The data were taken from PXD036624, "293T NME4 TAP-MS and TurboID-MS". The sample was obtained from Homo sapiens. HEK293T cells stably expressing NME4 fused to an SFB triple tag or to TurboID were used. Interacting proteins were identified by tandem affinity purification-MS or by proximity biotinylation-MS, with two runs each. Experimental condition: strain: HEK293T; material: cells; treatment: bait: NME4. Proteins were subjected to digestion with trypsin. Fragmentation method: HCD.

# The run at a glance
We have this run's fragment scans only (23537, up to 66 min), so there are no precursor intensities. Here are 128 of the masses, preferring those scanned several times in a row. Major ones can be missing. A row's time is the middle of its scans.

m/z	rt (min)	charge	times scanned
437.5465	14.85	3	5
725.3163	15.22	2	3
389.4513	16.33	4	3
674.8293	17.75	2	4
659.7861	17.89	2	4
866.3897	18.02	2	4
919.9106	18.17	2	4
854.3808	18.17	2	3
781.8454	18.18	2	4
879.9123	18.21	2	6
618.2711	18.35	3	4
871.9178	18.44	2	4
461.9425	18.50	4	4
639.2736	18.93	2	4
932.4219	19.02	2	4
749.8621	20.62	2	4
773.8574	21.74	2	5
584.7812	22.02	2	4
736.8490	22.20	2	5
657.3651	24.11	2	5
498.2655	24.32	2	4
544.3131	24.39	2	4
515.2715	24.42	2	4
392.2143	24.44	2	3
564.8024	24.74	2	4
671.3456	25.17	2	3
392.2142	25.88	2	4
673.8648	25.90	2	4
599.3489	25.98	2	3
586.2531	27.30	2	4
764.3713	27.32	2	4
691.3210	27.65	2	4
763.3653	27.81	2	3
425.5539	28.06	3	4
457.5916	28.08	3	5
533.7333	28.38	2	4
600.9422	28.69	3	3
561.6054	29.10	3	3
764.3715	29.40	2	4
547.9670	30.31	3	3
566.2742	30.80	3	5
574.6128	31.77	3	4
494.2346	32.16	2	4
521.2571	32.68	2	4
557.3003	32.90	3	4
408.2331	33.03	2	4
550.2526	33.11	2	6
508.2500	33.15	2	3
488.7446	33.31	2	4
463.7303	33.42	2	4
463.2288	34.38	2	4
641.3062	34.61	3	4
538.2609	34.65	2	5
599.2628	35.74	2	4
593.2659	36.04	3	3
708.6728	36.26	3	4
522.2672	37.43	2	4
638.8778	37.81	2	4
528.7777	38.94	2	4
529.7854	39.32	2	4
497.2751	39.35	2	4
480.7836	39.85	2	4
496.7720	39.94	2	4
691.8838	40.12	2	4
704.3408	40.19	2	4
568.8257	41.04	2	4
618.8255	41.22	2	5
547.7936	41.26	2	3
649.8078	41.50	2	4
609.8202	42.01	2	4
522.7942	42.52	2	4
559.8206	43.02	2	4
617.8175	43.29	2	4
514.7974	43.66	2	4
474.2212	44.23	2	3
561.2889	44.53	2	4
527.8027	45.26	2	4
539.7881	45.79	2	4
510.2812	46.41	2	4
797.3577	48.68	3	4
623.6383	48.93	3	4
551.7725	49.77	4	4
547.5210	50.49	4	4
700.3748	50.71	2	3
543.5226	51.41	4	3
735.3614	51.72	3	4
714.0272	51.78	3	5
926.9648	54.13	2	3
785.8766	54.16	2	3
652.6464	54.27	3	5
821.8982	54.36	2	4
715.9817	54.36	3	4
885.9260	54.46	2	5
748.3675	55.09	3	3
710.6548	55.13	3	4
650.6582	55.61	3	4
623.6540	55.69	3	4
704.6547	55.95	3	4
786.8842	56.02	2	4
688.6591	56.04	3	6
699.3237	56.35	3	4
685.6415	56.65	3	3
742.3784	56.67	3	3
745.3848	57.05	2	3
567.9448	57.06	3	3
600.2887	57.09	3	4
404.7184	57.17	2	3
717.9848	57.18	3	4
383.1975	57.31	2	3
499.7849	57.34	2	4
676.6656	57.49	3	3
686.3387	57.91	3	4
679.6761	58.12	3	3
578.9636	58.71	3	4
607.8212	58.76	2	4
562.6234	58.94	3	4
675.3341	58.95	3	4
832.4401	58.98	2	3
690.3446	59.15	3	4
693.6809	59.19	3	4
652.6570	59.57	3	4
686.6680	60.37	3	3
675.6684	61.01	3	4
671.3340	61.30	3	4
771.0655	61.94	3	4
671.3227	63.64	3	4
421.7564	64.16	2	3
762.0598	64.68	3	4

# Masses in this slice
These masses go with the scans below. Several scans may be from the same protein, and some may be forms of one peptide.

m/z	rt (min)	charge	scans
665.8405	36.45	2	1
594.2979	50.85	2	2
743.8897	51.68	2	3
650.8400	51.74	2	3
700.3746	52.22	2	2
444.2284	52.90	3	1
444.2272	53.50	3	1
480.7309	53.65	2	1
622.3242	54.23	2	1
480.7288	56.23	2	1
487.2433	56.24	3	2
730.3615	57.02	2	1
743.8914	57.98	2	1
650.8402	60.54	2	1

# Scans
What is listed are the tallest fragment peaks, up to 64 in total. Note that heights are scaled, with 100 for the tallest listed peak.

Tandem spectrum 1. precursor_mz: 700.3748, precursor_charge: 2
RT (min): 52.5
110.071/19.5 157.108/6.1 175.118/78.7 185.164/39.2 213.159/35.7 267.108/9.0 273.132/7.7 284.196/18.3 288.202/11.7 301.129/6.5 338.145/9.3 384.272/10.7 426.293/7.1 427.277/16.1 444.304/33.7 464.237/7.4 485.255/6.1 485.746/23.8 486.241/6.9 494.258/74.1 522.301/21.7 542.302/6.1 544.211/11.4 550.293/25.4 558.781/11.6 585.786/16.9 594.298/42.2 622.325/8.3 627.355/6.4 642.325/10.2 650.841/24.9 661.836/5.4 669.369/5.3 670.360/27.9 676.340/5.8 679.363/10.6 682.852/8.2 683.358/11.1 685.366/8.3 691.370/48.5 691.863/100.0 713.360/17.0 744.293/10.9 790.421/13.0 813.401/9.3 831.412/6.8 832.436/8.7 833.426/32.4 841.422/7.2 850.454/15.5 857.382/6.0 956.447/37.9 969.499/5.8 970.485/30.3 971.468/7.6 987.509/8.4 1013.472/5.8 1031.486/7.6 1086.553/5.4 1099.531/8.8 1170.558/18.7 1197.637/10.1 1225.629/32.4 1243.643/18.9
Peptide: VLAEHYQDLRR [99%]
Protein: Nucleoside diphosphate kinase, mitochondrial (NME4, O00746)
Labelled peaks:
110.071: imm. H
157.108: y1-H2O
175.118: y1
185.164: a2
213.159: b2
267.108: EH internal
273.132: HY-CO internal
284.196: b3
301.129: HY internal
338.145: AEH internal
426.293: y3-H2O
427.277: y3-NH3
444.304: y3
485.255: y7-H2O++
485.746: y7-NH3++
494.258: y7++
522.301: a5
542.302: y4-NH3
544.211: HYQD internal
550.293: b5
558.781: y8++
585.786: y9-NH3++
594.298: y9++
642.325: y10-NH3++
650.841: y10++
670.360: y5-NH3
685.366: a6
691.370: precursor-H2O++
691.863: precursor-NH3++
713.360: b6
832.436: y6-H2O
833.426: y6-NH3
841.422: b7
850.454: y6
956.447: b8
969.499: y7-H2O
970.485: y7-NH3
987.509: y7
1099.531: y8-NH3
1170.558: y9-NH3
1197.637: a10
1225.629: b10

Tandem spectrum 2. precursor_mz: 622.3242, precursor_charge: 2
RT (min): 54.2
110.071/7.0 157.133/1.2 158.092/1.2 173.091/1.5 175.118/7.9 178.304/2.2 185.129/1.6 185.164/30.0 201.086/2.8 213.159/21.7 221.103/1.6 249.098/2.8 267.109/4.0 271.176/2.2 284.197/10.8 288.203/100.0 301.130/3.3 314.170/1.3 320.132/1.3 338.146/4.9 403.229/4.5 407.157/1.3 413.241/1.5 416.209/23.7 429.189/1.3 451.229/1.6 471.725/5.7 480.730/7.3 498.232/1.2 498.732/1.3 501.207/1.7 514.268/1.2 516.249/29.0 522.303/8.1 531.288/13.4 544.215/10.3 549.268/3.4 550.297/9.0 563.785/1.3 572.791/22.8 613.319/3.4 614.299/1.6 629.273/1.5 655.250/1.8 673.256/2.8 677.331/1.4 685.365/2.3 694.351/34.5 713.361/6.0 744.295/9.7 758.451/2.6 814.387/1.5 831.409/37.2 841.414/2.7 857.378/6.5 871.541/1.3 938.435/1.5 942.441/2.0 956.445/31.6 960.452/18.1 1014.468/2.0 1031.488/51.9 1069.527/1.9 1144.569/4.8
Compared with scan 1, the neutral mass is about 156.10 Da lighter. Shared peaks include that scan's b2, b3, b5, b6, b7, b8 and y1. Moved by the same mass, divided by the ion's charge: that scan's b10 to 1069.527 (b9 here), y3 to 288.203 (y2 here), y6 to 694.351 (y5 here), y7 to 831.409 (y6 here), y7++ to 416.209 (y6++ here).
Peptide: VLAEHYQDLR [99%]
Protein: Nucleoside diphosphate kinase, mitochondrial (NME4, O00746)
Labelled peaks:
110.071: imm. H
157.133: LA-CO internal
158.092: y1-NH3
173.091: AE-CO internal
175.118: y1
185.129: LA internal
185.164: a2
201.086: AE internal
213.159: b2
249.098: EH-H2O internal
267.109: EH internal
271.176: y2-NH3
284.197: b3
288.203: y2
301.130: HY internal
314.170: LAE internal
320.132: AEH-H2O internal
338.146: AEH internal
403.229: y3
407.157: YQD internal
413.241: b4
416.209: y6++
429.189: HYQ internal
451.229: LAEH internal
471.725: y7-H2O++
480.730: y7++
501.207: AEHY internal
516.249: y8++
522.303: a5
531.288: y4
544.215: HYQD internal
550.297: b5
563.785: y9-H2O++
572.791: y9++
613.319: precursor-H2O++
677.331: y5-NH3
685.365: a6
694.351: y5
713.361: b6
814.387: y6-NH3
831.409: y6
841.414: b7
938.435: b8-H2O
942.441: y7-H2O
956.445: b8
960.452: y7
1014.468: y8-NH3
1031.488: y8
1069.527: b9
1144.569: y9

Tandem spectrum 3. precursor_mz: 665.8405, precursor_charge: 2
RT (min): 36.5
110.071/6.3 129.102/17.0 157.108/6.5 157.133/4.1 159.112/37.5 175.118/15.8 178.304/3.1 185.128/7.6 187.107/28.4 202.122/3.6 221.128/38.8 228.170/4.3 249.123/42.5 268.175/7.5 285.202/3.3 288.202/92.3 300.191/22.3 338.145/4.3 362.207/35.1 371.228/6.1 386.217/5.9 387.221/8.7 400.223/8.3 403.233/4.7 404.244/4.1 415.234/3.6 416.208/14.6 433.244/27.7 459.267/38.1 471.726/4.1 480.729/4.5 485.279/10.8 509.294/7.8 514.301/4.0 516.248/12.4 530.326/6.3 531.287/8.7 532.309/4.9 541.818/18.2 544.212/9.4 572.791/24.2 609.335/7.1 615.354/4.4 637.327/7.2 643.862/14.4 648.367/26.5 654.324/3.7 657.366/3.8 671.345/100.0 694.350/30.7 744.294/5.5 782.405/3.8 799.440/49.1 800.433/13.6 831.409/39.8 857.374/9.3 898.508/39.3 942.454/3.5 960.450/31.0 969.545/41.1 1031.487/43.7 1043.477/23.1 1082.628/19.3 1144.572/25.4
Compared with scan 2, this peptide measures about 87.03 Da heavier. Recurring here: that scan's y6, y6++, y7, y7++, y8, y8++, y9 and y9++. Shifted by that mass: that scan's b2 to 300.191 (b3 here), b3 to 371.228 (b4 here), b5 to 637.327 (b6 here), b8 to 1043.477 (b9 here).
Peptide: SVLAEHYQDLR [99%]
Protein: Nucleoside diphosphate kinase, mitochondrial (NME4, O00746)
Labelled peaks:
110.071: imm. H
157.108: y1-H2O
157.133: LA-CO internal
159.112: a2
175.118: y1
185.128: LA internal
187.107: b2
288.202: y2
300.191: b3
338.145: AEH internal
371.228: b4
403.233: y3
416.208: y6++
471.726: y7-H2O++
480.729: y7++
516.248: y8++
531.287: y4
544.212: HYQD internal
572.791: y9++
609.335: a6
637.327: b6
694.350: y5
831.409: y6
960.450: y7
1031.487: y8
1043.477: b9
1144.572: y9

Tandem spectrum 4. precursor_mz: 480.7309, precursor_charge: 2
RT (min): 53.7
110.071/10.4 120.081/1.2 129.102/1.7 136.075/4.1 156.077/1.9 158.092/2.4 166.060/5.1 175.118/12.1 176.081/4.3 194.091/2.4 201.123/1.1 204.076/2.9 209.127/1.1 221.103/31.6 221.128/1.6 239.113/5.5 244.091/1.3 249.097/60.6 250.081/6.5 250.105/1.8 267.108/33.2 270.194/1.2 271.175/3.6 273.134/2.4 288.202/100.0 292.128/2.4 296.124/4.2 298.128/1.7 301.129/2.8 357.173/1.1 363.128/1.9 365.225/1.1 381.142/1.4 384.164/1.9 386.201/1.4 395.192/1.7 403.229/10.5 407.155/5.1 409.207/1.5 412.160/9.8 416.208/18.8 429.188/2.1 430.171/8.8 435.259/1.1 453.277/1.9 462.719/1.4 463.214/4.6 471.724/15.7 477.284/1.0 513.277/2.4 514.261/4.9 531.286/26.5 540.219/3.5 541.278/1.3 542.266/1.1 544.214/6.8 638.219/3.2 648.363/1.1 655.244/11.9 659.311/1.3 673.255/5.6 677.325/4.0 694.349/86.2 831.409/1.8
Against scan 2, this peptide measures about 283.19 Da lighter. Recurring here: that scan's y1, y2, y3, y4, y5, y6 and y6++. Moved by the same mass: that scan's b5 to 267.108 (b2 here), b6 to 430.171 (b3 here), b8 to 673.255 (b5 here).
Peptide: EHYQDLR [99%]
Protein: Nucleoside diphosphate kinase, mitochondrial (NME4, O00746) (or a close relative)
Labelled peaks:
110.071: imm. H
136.075: imm. Y
158.092: y1-NH3
175.118: y1
239.113: a2
244.091: QD internal
249.097: b2-H2O
267.108: b2
271.175: y2-NH3
273.134: HY-CO internal
288.202: y2
292.128: YQ internal
301.129: HY internal
357.173: QDL internal
386.201: y3-NH3
403.229: y3
407.155: YQD internal
412.160: b3-H2O
416.208: y6++
429.188: HYQ internal
430.171: b3
471.724: precursor-H2O++
513.277: y4-H2O
514.261: y4-NH3
531.286: y4
540.219: b4-H2O
544.214: HYQD internal
655.244: b5-H2O
673.255: b5
677.325: y5-NH3
694.349: y5
831.409: y6

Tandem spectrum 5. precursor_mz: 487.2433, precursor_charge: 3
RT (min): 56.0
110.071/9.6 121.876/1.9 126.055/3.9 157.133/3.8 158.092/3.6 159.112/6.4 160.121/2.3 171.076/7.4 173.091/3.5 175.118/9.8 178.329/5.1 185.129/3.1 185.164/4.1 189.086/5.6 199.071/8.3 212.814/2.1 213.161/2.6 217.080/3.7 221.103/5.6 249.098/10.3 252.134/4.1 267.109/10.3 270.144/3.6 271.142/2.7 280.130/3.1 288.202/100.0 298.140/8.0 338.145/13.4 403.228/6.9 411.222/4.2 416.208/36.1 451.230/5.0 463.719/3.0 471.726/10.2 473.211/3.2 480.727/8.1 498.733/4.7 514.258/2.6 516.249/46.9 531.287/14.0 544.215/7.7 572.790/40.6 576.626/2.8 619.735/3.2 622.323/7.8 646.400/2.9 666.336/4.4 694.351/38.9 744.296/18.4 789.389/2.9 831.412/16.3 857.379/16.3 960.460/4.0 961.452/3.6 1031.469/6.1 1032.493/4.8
Against scan 3, the neutral mass is about 129.04 Da heavier. The peaks in common include scan 3's y4, y5, y6, y6++, y7, y7++, y8++ and y9++.
Peptide: ESVLAEHYQDLR [99%]
Protein: Nucleoside diphosphate kinase, mitochondrial (NME4, O00746)
Labelled peaks:
110.071: imm. H
157.133: LA-CO internal
158.092: y1-NH3
175.118: y1
185.129: LA internal
185.164: VL-CO internal
189.086: a2
199.071: b2-H2O
213.161: VL internal
217.080: b2
249.098: EH-H2O internal
267.109: EH internal
288.202: y2
298.140: b3-H2O
338.145: AEH internal
403.228: y3
411.222: b4-H2O
416.208: y6++
451.230: LAEH internal
471.726: y7-H2O++
480.727: y7++
514.258: y4-NH3
516.249: y8++
531.287: y4
544.215: HYQD internal
572.790: y9++
622.323: y10++
694.351: y5
831.412: y6
960.460: y7

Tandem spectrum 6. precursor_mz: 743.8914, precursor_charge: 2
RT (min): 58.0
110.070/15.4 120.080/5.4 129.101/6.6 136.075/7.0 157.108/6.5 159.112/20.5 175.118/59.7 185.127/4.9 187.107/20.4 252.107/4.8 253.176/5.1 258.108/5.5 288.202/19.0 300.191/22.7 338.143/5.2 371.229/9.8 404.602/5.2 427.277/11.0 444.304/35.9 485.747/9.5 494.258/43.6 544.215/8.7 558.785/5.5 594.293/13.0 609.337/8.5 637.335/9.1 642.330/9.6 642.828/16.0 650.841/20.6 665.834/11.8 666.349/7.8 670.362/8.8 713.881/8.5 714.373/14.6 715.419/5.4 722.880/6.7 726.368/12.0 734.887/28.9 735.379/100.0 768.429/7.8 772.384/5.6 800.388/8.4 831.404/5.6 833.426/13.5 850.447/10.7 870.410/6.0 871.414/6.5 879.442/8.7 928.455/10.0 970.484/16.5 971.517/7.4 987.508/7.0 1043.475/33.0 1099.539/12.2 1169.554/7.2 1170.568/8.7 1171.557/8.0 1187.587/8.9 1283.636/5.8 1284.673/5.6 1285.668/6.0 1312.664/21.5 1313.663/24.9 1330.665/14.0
Relative to scan 1, this peptide measures about 87.03 Da heavier. Recurring here: scan 1's y1, y3, y6, y7, y7++, y8++, y9++ and y10++. Shifted by that mass: that scan's b2 to 300.191 (b3 here), b3 to 371.229 (b4 here), b5 to 637.335 (b6 here), b6 to 800.388 (b7 here), b7 to 928.455 (b8 here).
Peptide: SVLAEHYQDLRR [99%]
Protein: Nucleoside diphosphate kinase, mitochondrial (NME4, O00746)
Labelled peaks:
110.070: imm. H
136.075: imm. Y
157.108: y1-H2O
159.112: a2
175.118: y1
185.127: LA internal
187.107: b2
300.191: b3
338.143: AEH internal
371.229: b4
427.277: y3-NH3
444.304: y3
485.747: y7-NH3++
494.258: y7++
544.215: HYQD internal
558.785: y8++
594.293: y9++
609.337: a6
637.335: b6
642.330: y10-NH3++
650.841: y10++
670.362: y5-NH3
734.887: precursor-H2O++
735.379: precursor-NH3++
800.388: b7
833.426: y6-NH3
850.447: y6
928.455: b8
970.484: y7-NH3
987.508: y7
1043.475: b9
1099.539: y8-NH3
1170.568: y9-NH3
1187.587: y9
1283.636: y10-NH3
1284.673: a11
1285.668: a11 isotope
1312.664: b11
1313.663: b11 isotope

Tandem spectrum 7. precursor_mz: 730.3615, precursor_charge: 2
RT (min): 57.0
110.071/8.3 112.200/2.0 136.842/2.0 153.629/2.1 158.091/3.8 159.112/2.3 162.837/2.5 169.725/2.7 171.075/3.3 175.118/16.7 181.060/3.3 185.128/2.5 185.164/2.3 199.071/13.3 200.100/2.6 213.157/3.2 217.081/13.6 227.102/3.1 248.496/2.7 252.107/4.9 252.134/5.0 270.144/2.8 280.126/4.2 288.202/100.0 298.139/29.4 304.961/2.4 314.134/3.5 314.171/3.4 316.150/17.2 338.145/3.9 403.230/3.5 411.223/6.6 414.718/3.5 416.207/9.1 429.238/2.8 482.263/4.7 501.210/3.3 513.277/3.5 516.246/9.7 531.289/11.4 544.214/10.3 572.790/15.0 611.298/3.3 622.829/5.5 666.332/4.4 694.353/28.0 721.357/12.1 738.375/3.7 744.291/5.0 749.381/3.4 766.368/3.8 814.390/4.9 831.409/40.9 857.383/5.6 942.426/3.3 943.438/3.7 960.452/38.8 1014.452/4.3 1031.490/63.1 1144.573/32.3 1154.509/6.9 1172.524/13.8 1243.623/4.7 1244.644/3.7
Same neutral mass as scan 5, in a different charge state. Shared peaks include scan 5's y3, y4, y5, y6, y6++, y7, y8++ and y9++.
Peptide: ESVLAEHYQDLR [99%]
Protein: Nucleoside diphosphate kinase, mitochondrial (NME4, O00746)
Labelled peaks:
110.071: imm. H
158.091: y1-NH3
175.118: y1
185.128: LA internal
185.164: VL-CO internal
199.071: b2-H2O
213.157: VL internal
217.081: b2
288.202: y2
298.139: b3-H2O
314.171: LAE internal
316.150: b3
338.145: AEH internal
403.230: y3
411.223: b4-H2O
416.207: y6++
429.238: b4
482.263: b5-H2O
501.210: AEHY internal
513.277: y4-H2O
516.246: y8++
531.289: y4
544.214: HYQD internal
572.790: y9++
611.298: b6-H2O
694.353: y5
721.357: precursor-H2O++
738.375: a7
766.368: b7
814.390: y6-NH3
831.409: y6
943.438: y7-NH3
960.452: y7
1014.452: y8-NH3
1031.490: y8
1144.573: y9
1154.509: b10-H2O
1172.524: b10
1243.623: y10

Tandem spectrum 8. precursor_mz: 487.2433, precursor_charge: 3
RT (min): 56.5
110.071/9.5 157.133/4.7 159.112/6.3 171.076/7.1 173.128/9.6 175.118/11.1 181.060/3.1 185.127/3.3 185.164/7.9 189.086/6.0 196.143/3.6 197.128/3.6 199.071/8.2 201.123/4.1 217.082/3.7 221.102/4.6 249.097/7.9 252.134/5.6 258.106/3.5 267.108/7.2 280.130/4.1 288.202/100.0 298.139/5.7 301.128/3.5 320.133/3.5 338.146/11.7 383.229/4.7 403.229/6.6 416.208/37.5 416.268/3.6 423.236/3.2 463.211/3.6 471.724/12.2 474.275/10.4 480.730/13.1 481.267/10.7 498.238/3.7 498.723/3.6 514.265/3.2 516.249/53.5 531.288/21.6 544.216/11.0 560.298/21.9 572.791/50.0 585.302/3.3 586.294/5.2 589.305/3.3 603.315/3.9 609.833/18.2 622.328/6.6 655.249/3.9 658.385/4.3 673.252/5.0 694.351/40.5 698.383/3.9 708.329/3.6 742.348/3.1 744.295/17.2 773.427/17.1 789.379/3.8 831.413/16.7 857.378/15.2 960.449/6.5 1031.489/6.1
The same precursor as scan 5. The peaks in common include scan 5's y5, y6, y6++, y7, y7++, y8++, y9++ and y10++.
Peptide: ESVLAEHYQDLR [99%]
Protein: Nucleoside diphosphate kinase, mitochondrial (NME4, O00746)
Labelled peaks:
110.071: imm. H
157.133: LA-CO internal
175.118: y1
185.127: LA internal
189.086: a2
199.071: b2-H2O
217.082: b2
249.097: EH-H2O internal
267.108: EH internal
288.202: y2
298.139: b3-H2O
301.128: HY internal
320.133: AEH-H2O internal
338.146: AEH internal
403.229: y3
416.208: y6++
471.724: y7-H2O++
480.730: y7++
514.265: y4-NH3
516.249: y8++
531.288: y4
544.216: HYQD internal
572.791: y9++
622.328: y10++
694.351: y5
831.413: y6
960.449: y7
1031.489: y8

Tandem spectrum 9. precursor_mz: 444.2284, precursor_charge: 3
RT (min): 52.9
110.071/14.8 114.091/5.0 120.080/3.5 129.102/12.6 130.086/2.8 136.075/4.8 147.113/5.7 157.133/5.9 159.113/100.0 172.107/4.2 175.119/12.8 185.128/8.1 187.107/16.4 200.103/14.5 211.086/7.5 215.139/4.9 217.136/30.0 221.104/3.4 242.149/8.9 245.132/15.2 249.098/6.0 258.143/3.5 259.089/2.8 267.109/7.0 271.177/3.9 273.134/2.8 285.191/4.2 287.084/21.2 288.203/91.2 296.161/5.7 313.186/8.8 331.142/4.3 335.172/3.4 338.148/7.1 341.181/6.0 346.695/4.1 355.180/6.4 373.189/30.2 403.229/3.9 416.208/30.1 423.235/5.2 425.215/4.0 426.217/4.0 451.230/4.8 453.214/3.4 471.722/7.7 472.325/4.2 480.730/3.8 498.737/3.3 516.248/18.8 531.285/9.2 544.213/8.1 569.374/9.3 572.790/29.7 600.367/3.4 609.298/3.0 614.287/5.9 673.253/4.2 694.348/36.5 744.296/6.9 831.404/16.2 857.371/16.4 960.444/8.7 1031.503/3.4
The same neutral mass as scan 3, at another charge, but 16 min later. The peaks in common include scan 3's y4, y5, y6, y6++, y7, y7++, y8++ and y9++.
Peptide: SVLAEHYQDLR [99%]
Protein: Nucleoside diphosphate kinase, mitochondrial (NME4, O00746)
Labelled peaks:
110.071: imm. H
136.075: imm. Y
157.133: LA-CO internal
159.113: a2
175.119: y1
185.128: LA internal
187.107: b2
249.098: EH-H2O internal
267.109: EH internal
271.177: y2-NH3
288.203: y2
338.148: AEH internal
403.229: y3
416.208: y6++
451.230: LAEH internal
471.722: y7-H2O++
480.730: y7++
516.248: y8++
531.285: y4
544.213: HYQD internal
572.790: y9++
694.348: y5
831.404: y6
960.444: y7

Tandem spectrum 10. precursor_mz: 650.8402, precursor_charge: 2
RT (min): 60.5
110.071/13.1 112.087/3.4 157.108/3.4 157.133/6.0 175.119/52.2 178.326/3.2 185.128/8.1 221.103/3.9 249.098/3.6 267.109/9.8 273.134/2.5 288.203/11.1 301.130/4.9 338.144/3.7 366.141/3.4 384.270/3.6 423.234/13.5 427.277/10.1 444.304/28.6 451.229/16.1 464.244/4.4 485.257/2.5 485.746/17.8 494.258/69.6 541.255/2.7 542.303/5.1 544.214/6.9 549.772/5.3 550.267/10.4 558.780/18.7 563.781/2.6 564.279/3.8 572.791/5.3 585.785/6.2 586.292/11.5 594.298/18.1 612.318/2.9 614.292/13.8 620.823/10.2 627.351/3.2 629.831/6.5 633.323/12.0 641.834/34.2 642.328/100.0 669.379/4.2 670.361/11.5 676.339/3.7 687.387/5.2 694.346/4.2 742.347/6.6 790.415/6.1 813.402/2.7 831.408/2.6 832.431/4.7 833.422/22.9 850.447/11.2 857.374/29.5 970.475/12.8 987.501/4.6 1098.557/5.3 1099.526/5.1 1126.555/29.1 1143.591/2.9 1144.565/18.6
Compared with scan 1, the neutral mass is about 99.07 Da lighter. Recurring here: scan 1's y1, y3, y6, y7, y7++, y8++ and y9++. Shifted by that mass: scan 1's b3 to 185.128 (b2 here), b5 to 451.229 (b4 here), b6 to 614.292 (b5 here), b7 to 742.347 (b6 here), b8 to 857.374 (b7 here).
Peptide: LAEHYQDLRR [99%]
Protein: Nucleoside diphosphate kinase, mitochondrial (NME4, O00746)
Labelled peaks:
110.071: imm. H
112.087: imm. R-NH3
157.108: y1-H2O
157.133: a2
175.119: y1
185.128: b2
249.098: EH-H2O internal
267.109: EH internal
273.134: HY-CO internal
301.130: HY internal
338.144: AEH internal
423.234: a4
427.277: y3-NH3
444.304: y3
451.229: b4
485.257: y7-H2O++
485.746: y7-NH3++
494.258: y7++
542.303: y4-NH3
544.214: HYQD internal
549.772: y8-H2O++
550.267: y8-NH3++
558.780: y8++
563.781: b9++
585.785: y9-NH3++
586.292: a5
594.298: y9++
614.292: b5
641.834: precursor-H2O++
642.328: precursor-NH3++
669.379: y5-H2O
670.361: y5-NH3
687.387: y5
742.347: b6
833.422: y6-NH3
850.447: y6
857.374: b7
987.501: y7
1099.526: y8-NH3
1126.555: b9

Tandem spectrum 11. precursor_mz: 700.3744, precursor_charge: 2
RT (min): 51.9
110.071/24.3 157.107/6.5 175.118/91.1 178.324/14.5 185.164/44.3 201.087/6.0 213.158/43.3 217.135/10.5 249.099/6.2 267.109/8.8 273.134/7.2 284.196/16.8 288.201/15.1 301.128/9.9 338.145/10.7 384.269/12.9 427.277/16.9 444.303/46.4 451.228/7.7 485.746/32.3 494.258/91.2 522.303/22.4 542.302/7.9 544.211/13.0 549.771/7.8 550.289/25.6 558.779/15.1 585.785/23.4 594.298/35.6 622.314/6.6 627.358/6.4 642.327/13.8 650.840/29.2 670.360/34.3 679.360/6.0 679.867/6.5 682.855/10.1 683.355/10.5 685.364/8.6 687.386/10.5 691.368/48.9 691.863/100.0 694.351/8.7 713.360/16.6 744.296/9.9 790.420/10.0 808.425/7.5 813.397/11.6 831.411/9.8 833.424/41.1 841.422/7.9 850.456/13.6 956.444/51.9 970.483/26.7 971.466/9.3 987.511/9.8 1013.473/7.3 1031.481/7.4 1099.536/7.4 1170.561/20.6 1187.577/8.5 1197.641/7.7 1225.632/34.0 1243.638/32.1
The same precursor as scan 1. Shared peaks include scan 1's y1, y3, y6, y7, y7++, y8++, y9++ and y10++.
Peptide: VLAEHYQDLRR [99%]
Protein: Nucleoside diphosphate kinase, mitochondrial (NME4, O00746)
Labelled peaks:
110.071: imm. H
157.107: y1-H2O
175.118: y1
185.164: a2
201.087: AE internal
213.158: b2
249.099: EH-H2O internal
267.109: EH internal
273.134: HY-CO internal
284.196: b3
301.128: HY internal
338.145: AEH internal
427.277: y3-NH3
444.303: y3
451.228: LAEH internal
485.746: y7-NH3++
494.258: y7++
542.302: y4-NH3
544.211: HYQD internal
549.771: y8-H2O++
558.779: y8++
585.785: y9-NH3++
594.298: y9++
642.327: y10-NH3++
650.840: y10++
670.360: y5-NH3
685.364: a6
687.386: y5
691.368: precursor-H2O++
691.863: precursor-NH3++
713.360: b6
833.424: y6-NH3
841.422: b7
850.456: y6
956.444: b8
970.483: y7-NH3
987.511: y7
1099.536: y8-NH3
1170.561: y9-NH3
1187.577: y9
1197.641: a10
1225.632: b10

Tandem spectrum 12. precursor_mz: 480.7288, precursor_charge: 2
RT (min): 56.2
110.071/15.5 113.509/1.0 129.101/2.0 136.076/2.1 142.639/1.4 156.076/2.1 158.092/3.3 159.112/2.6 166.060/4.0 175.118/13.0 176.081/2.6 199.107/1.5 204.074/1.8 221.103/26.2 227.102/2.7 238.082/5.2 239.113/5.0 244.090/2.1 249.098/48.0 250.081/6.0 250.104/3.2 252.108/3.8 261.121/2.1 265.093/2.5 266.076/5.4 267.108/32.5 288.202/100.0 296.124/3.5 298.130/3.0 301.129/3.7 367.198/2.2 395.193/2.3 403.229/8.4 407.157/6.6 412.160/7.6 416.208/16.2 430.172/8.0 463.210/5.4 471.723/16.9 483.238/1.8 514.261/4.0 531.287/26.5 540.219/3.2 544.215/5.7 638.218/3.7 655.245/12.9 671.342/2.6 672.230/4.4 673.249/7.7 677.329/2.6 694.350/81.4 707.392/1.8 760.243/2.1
The same precursor as scan 4, but 3 min later. Shared peaks include scan 4's b3, b5, y1, y2, y3, y4, y5 and y6++.
Peptide: EHYQDLR [99%]
Protein: Nucleoside diphosphate kinase, mitochondrial (NME4, O00746) (or a close relative)
Labelled peaks:
110.071: imm. H
136.076: imm. Y
158.092: y1-NH3
175.118: y1
239.113: a2
244.090: QD internal
249.098: b2-H2O
267.108: b2
288.202: y2
301.129: HY internal
403.229: y3
407.157: YQD internal
412.160: b3-H2O
416.208: y6++
430.172: b3
471.723: precursor-H2O++
514.261: y4-NH3
531.287: y4
540.219: b4-H2O
544.215: HYQD internal
655.245: b5-H2O
673.249: b5
677.329: y5-NH3
694.350: y5

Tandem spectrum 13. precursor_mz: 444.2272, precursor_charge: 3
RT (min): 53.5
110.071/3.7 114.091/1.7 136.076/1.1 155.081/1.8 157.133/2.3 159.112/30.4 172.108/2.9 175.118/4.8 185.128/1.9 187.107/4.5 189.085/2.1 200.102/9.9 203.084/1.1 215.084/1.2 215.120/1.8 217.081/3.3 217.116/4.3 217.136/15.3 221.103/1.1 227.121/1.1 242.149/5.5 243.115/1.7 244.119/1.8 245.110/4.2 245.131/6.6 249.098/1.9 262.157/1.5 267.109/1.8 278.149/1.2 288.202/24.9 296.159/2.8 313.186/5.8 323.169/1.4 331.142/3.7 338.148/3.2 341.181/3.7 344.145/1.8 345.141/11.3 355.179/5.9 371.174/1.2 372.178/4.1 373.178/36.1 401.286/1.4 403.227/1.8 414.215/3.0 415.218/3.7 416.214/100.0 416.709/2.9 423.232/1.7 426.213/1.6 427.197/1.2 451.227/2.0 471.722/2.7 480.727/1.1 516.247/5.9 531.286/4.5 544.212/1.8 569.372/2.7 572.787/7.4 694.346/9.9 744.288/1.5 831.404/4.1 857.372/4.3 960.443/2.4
The same precursor as scan 9. The peaks in common include scan 9's y3, y4, y5, y6, y7, y7++, y8++ and y9++.
Peptide: SVLAEHYQDLR [99%]
Protein: Nucleoside diphosphate kinase, mitochondrial (NME4, O00746)
Labelled peaks:
110.071: imm. H
136.076: imm. Y
157.133: LA-CO internal
159.112: a2
175.118: y1
185.128: LA internal
187.107: b2
249.098: EH-H2O internal
267.109: EH internal
288.202: y2
403.227: y3
415.218: y10+++
451.227: LAEH internal
471.722: y7-H2O++
480.727: y7++
516.247: y8++
531.286: y4
544.212: HYQD internal
572.787: y9++
694.346: y5
831.404: y6
960.443: y7

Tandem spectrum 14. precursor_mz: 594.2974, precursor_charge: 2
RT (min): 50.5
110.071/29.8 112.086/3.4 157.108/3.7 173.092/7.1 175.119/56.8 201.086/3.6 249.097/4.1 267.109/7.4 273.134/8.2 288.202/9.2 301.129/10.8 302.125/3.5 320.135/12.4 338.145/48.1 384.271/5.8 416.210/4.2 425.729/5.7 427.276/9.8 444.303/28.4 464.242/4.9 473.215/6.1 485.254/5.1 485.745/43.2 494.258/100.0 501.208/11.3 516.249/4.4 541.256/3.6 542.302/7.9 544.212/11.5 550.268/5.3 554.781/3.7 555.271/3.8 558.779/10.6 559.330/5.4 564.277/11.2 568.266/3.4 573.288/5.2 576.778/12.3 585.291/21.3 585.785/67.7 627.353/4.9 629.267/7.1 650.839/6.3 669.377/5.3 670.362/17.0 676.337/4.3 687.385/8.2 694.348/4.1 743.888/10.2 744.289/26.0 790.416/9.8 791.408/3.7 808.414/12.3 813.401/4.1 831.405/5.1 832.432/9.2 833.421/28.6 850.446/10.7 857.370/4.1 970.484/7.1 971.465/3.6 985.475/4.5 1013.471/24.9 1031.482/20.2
Compared with scan 10, the neutral mass is about 113.09 Da lighter. Recurring here: scan 10's y1, y3, y5, y6, y7++ and y8++. Shifted by that mass: scan 10's b4 to 338.145 (b3 here), b5 to 501.208 (b4 here), b6 to 629.267 (b5 here), b7 to 744.289 (b6 here), b9 to 1013.471 (b8 here).
Peptide: AEHYQDLRR [99%]
Protein: Nucleoside diphosphate kinase, mitochondrial (NME4, O00746)
Labelled peaks:
110.071: imm. H
112.086: imm. R-NH3
157.108: y1-H2O
173.092: a2
175.119: y1
201.086: b2
249.097: EH-H2O internal
267.109: EH internal
273.134: HY-CO internal
301.129: HY internal
320.135: b3-H2O
338.145: b3
425.729: y6++
427.276: y3-NH3
444.303: y3
473.215: a4
485.254: y7-H2O++
485.745: y7-NH3++
494.258: y7++
501.208: b4
542.302: y4-NH3
544.212: HYQD internal
550.268: y8-NH3++
558.779: y8++
559.330: y4
585.291: precursor-H2O++
585.785: precursor-NH3++
629.267: b5
669.377: y5-H2O
670.362: y5-NH3
687.385: y5
744.289: b6
832.432: y6-H2O
833.421: y6-NH3
850.446: y6
857.370: b7
970.484: y7-NH3
1013.471: b8

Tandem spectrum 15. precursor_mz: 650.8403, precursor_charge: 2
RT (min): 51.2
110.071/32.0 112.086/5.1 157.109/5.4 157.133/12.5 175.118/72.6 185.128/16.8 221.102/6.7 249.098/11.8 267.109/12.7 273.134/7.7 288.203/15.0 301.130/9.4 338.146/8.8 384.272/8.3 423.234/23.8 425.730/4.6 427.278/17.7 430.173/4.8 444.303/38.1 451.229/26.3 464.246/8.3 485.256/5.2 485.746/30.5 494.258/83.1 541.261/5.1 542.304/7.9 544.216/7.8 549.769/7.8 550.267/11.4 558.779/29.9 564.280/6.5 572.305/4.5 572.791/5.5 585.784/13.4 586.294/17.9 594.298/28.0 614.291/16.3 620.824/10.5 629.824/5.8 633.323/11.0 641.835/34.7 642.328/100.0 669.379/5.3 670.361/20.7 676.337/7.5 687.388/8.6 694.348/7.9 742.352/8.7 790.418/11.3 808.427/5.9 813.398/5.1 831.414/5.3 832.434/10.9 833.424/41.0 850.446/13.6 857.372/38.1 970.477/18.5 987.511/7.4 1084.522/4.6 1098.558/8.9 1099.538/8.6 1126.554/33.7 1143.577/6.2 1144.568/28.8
Same precursor as scan 10, but 9 min earlier. The peaks in common include that scan's y1, y3, y5, y6, y7, y7++, y8++ and y9++.
Peptide: LAEHYQDLRR [99%]
Protein: Nucleoside diphosphate kinase, mitochondrial (NME4, O00746)
Labelled peaks:
110.071: imm. H
112.086: imm. R-NH3
157.109: y1-H2O
157.133: a2
175.118: y1
185.128: b2
249.098: EH-H2O internal
267.109: EH internal
273.134: HY-CO internal
301.130: HY internal
338.146: AEH internal
423.234: a4
425.730: y6++
427.278: y3-NH3
430.173: EHY internal
444.303: y3
451.229: b4
485.256: y7-H2O++
485.746: y7-NH3++
494.258: y7++
542.304: y4-NH3
544.216: HYQD internal
549.769: y8-H2O++
550.267: y8-NH3++
558.779: y8++
585.784: y9-NH3++
586.294: a5
594.298: y9++
614.291: b5
641.835: precursor-H2O++
642.328: precursor-NH3++
669.379: y5-H2O
670.361: y5-NH3
687.388: y5
742.352: b6
832.434: y6-H2O
833.424: y6-NH3
850.446: y6
857.372: b7
987.511: y7
1126.554: b9

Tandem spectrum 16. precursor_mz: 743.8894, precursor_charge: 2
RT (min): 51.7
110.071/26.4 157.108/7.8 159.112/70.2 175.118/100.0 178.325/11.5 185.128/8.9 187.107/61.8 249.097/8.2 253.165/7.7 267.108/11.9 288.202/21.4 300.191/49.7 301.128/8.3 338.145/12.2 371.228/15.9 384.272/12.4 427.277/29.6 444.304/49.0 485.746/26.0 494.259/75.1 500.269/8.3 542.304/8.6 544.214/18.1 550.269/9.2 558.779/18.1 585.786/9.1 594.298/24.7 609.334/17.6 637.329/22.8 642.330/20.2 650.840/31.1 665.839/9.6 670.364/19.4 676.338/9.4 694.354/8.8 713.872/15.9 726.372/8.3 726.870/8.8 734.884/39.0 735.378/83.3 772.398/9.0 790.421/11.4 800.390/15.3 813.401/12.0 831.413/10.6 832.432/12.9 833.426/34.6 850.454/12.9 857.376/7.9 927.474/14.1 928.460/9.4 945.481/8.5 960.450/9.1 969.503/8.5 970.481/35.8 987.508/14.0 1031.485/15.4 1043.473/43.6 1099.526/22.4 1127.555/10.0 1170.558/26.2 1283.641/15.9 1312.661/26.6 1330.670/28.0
The same precursor as scan 6, but 6 min earlier. Recurring here: scan 6's y1, y3, y6, y7, y7++, y8++, y9++ and y10++.
Peptide: SVLAEHYQDLRR [99%]
Protein: Nucleoside diphosphate kinase, mitochondrial (NME4, O00746)
Labelled peaks:
110.071: imm. H
157.108: y1-H2O
159.112: a2
175.118: y1
185.128: LA internal
187.107: b2
249.097: EH-H2O internal
267.108: EH internal
300.191: b3
301.128: HY internal
338.145: AEH internal
371.228: b4
427.277: y3-NH3
444.304: y3
485.746: y7-NH3++
494.259: y7++
500.269: b5
542.304: y4-NH3
544.214: HYQD internal
550.269: y8-NH3++
558.779: y8++
585.786: y9-NH3++
594.298: y9++
609.334: a6
637.329: b6
642.330: y10-NH3++
650.840: y10++
670.364: y5-NH3
734.884: precursor-H2O++
735.378: precursor-NH3++
772.398: a7
800.390: b7
833.426: y6-NH3
850.454: y6
969.503: y7-H2O
970.481: y7-NH3
987.508: y7
1043.473: b9
1099.526: y8-NH3
1170.558: y9-NH3
1283.641: y10-NH3
1312.661: b11

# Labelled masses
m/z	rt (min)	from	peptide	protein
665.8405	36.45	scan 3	SVLAEHYQDLR	NME4
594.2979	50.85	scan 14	AEHYQDLRR	NME4
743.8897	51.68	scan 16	SVLAEHYQDLRR	NME4
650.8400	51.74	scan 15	LAEHYQDLRR	NME4
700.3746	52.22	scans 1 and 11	VLAEHYQDLRR	NME4
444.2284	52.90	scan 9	SVLAEHYQDLR	NME4
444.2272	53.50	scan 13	SVLAEHYQDLR	NME4
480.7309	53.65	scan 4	EHYQDLR	NME4 (or a close relative)
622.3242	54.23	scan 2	VLAEHYQDLR	NME4
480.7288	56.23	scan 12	EHYQDLR	NME4 (or a close relative)
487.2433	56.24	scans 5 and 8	ESVLAEHYQDLR	NME4
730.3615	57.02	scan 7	ESVLAEHYQDLR	NME4
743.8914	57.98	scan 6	SVLAEHYQDLRR	NME4
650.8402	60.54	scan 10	LAEHYQDLRR	NME4

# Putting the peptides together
- Scans 1, 2, 3, 4, 5, 6, 7, 8, 9, 10, 11, 12, 13, 14, 15 and 16: 8 peptides of Nucleoside diphosphate kinase, mitochondrial (NME4, O00746). These scans cover residues 78-90 of its 187 residues. 1 of the peptides could also come from a close relative.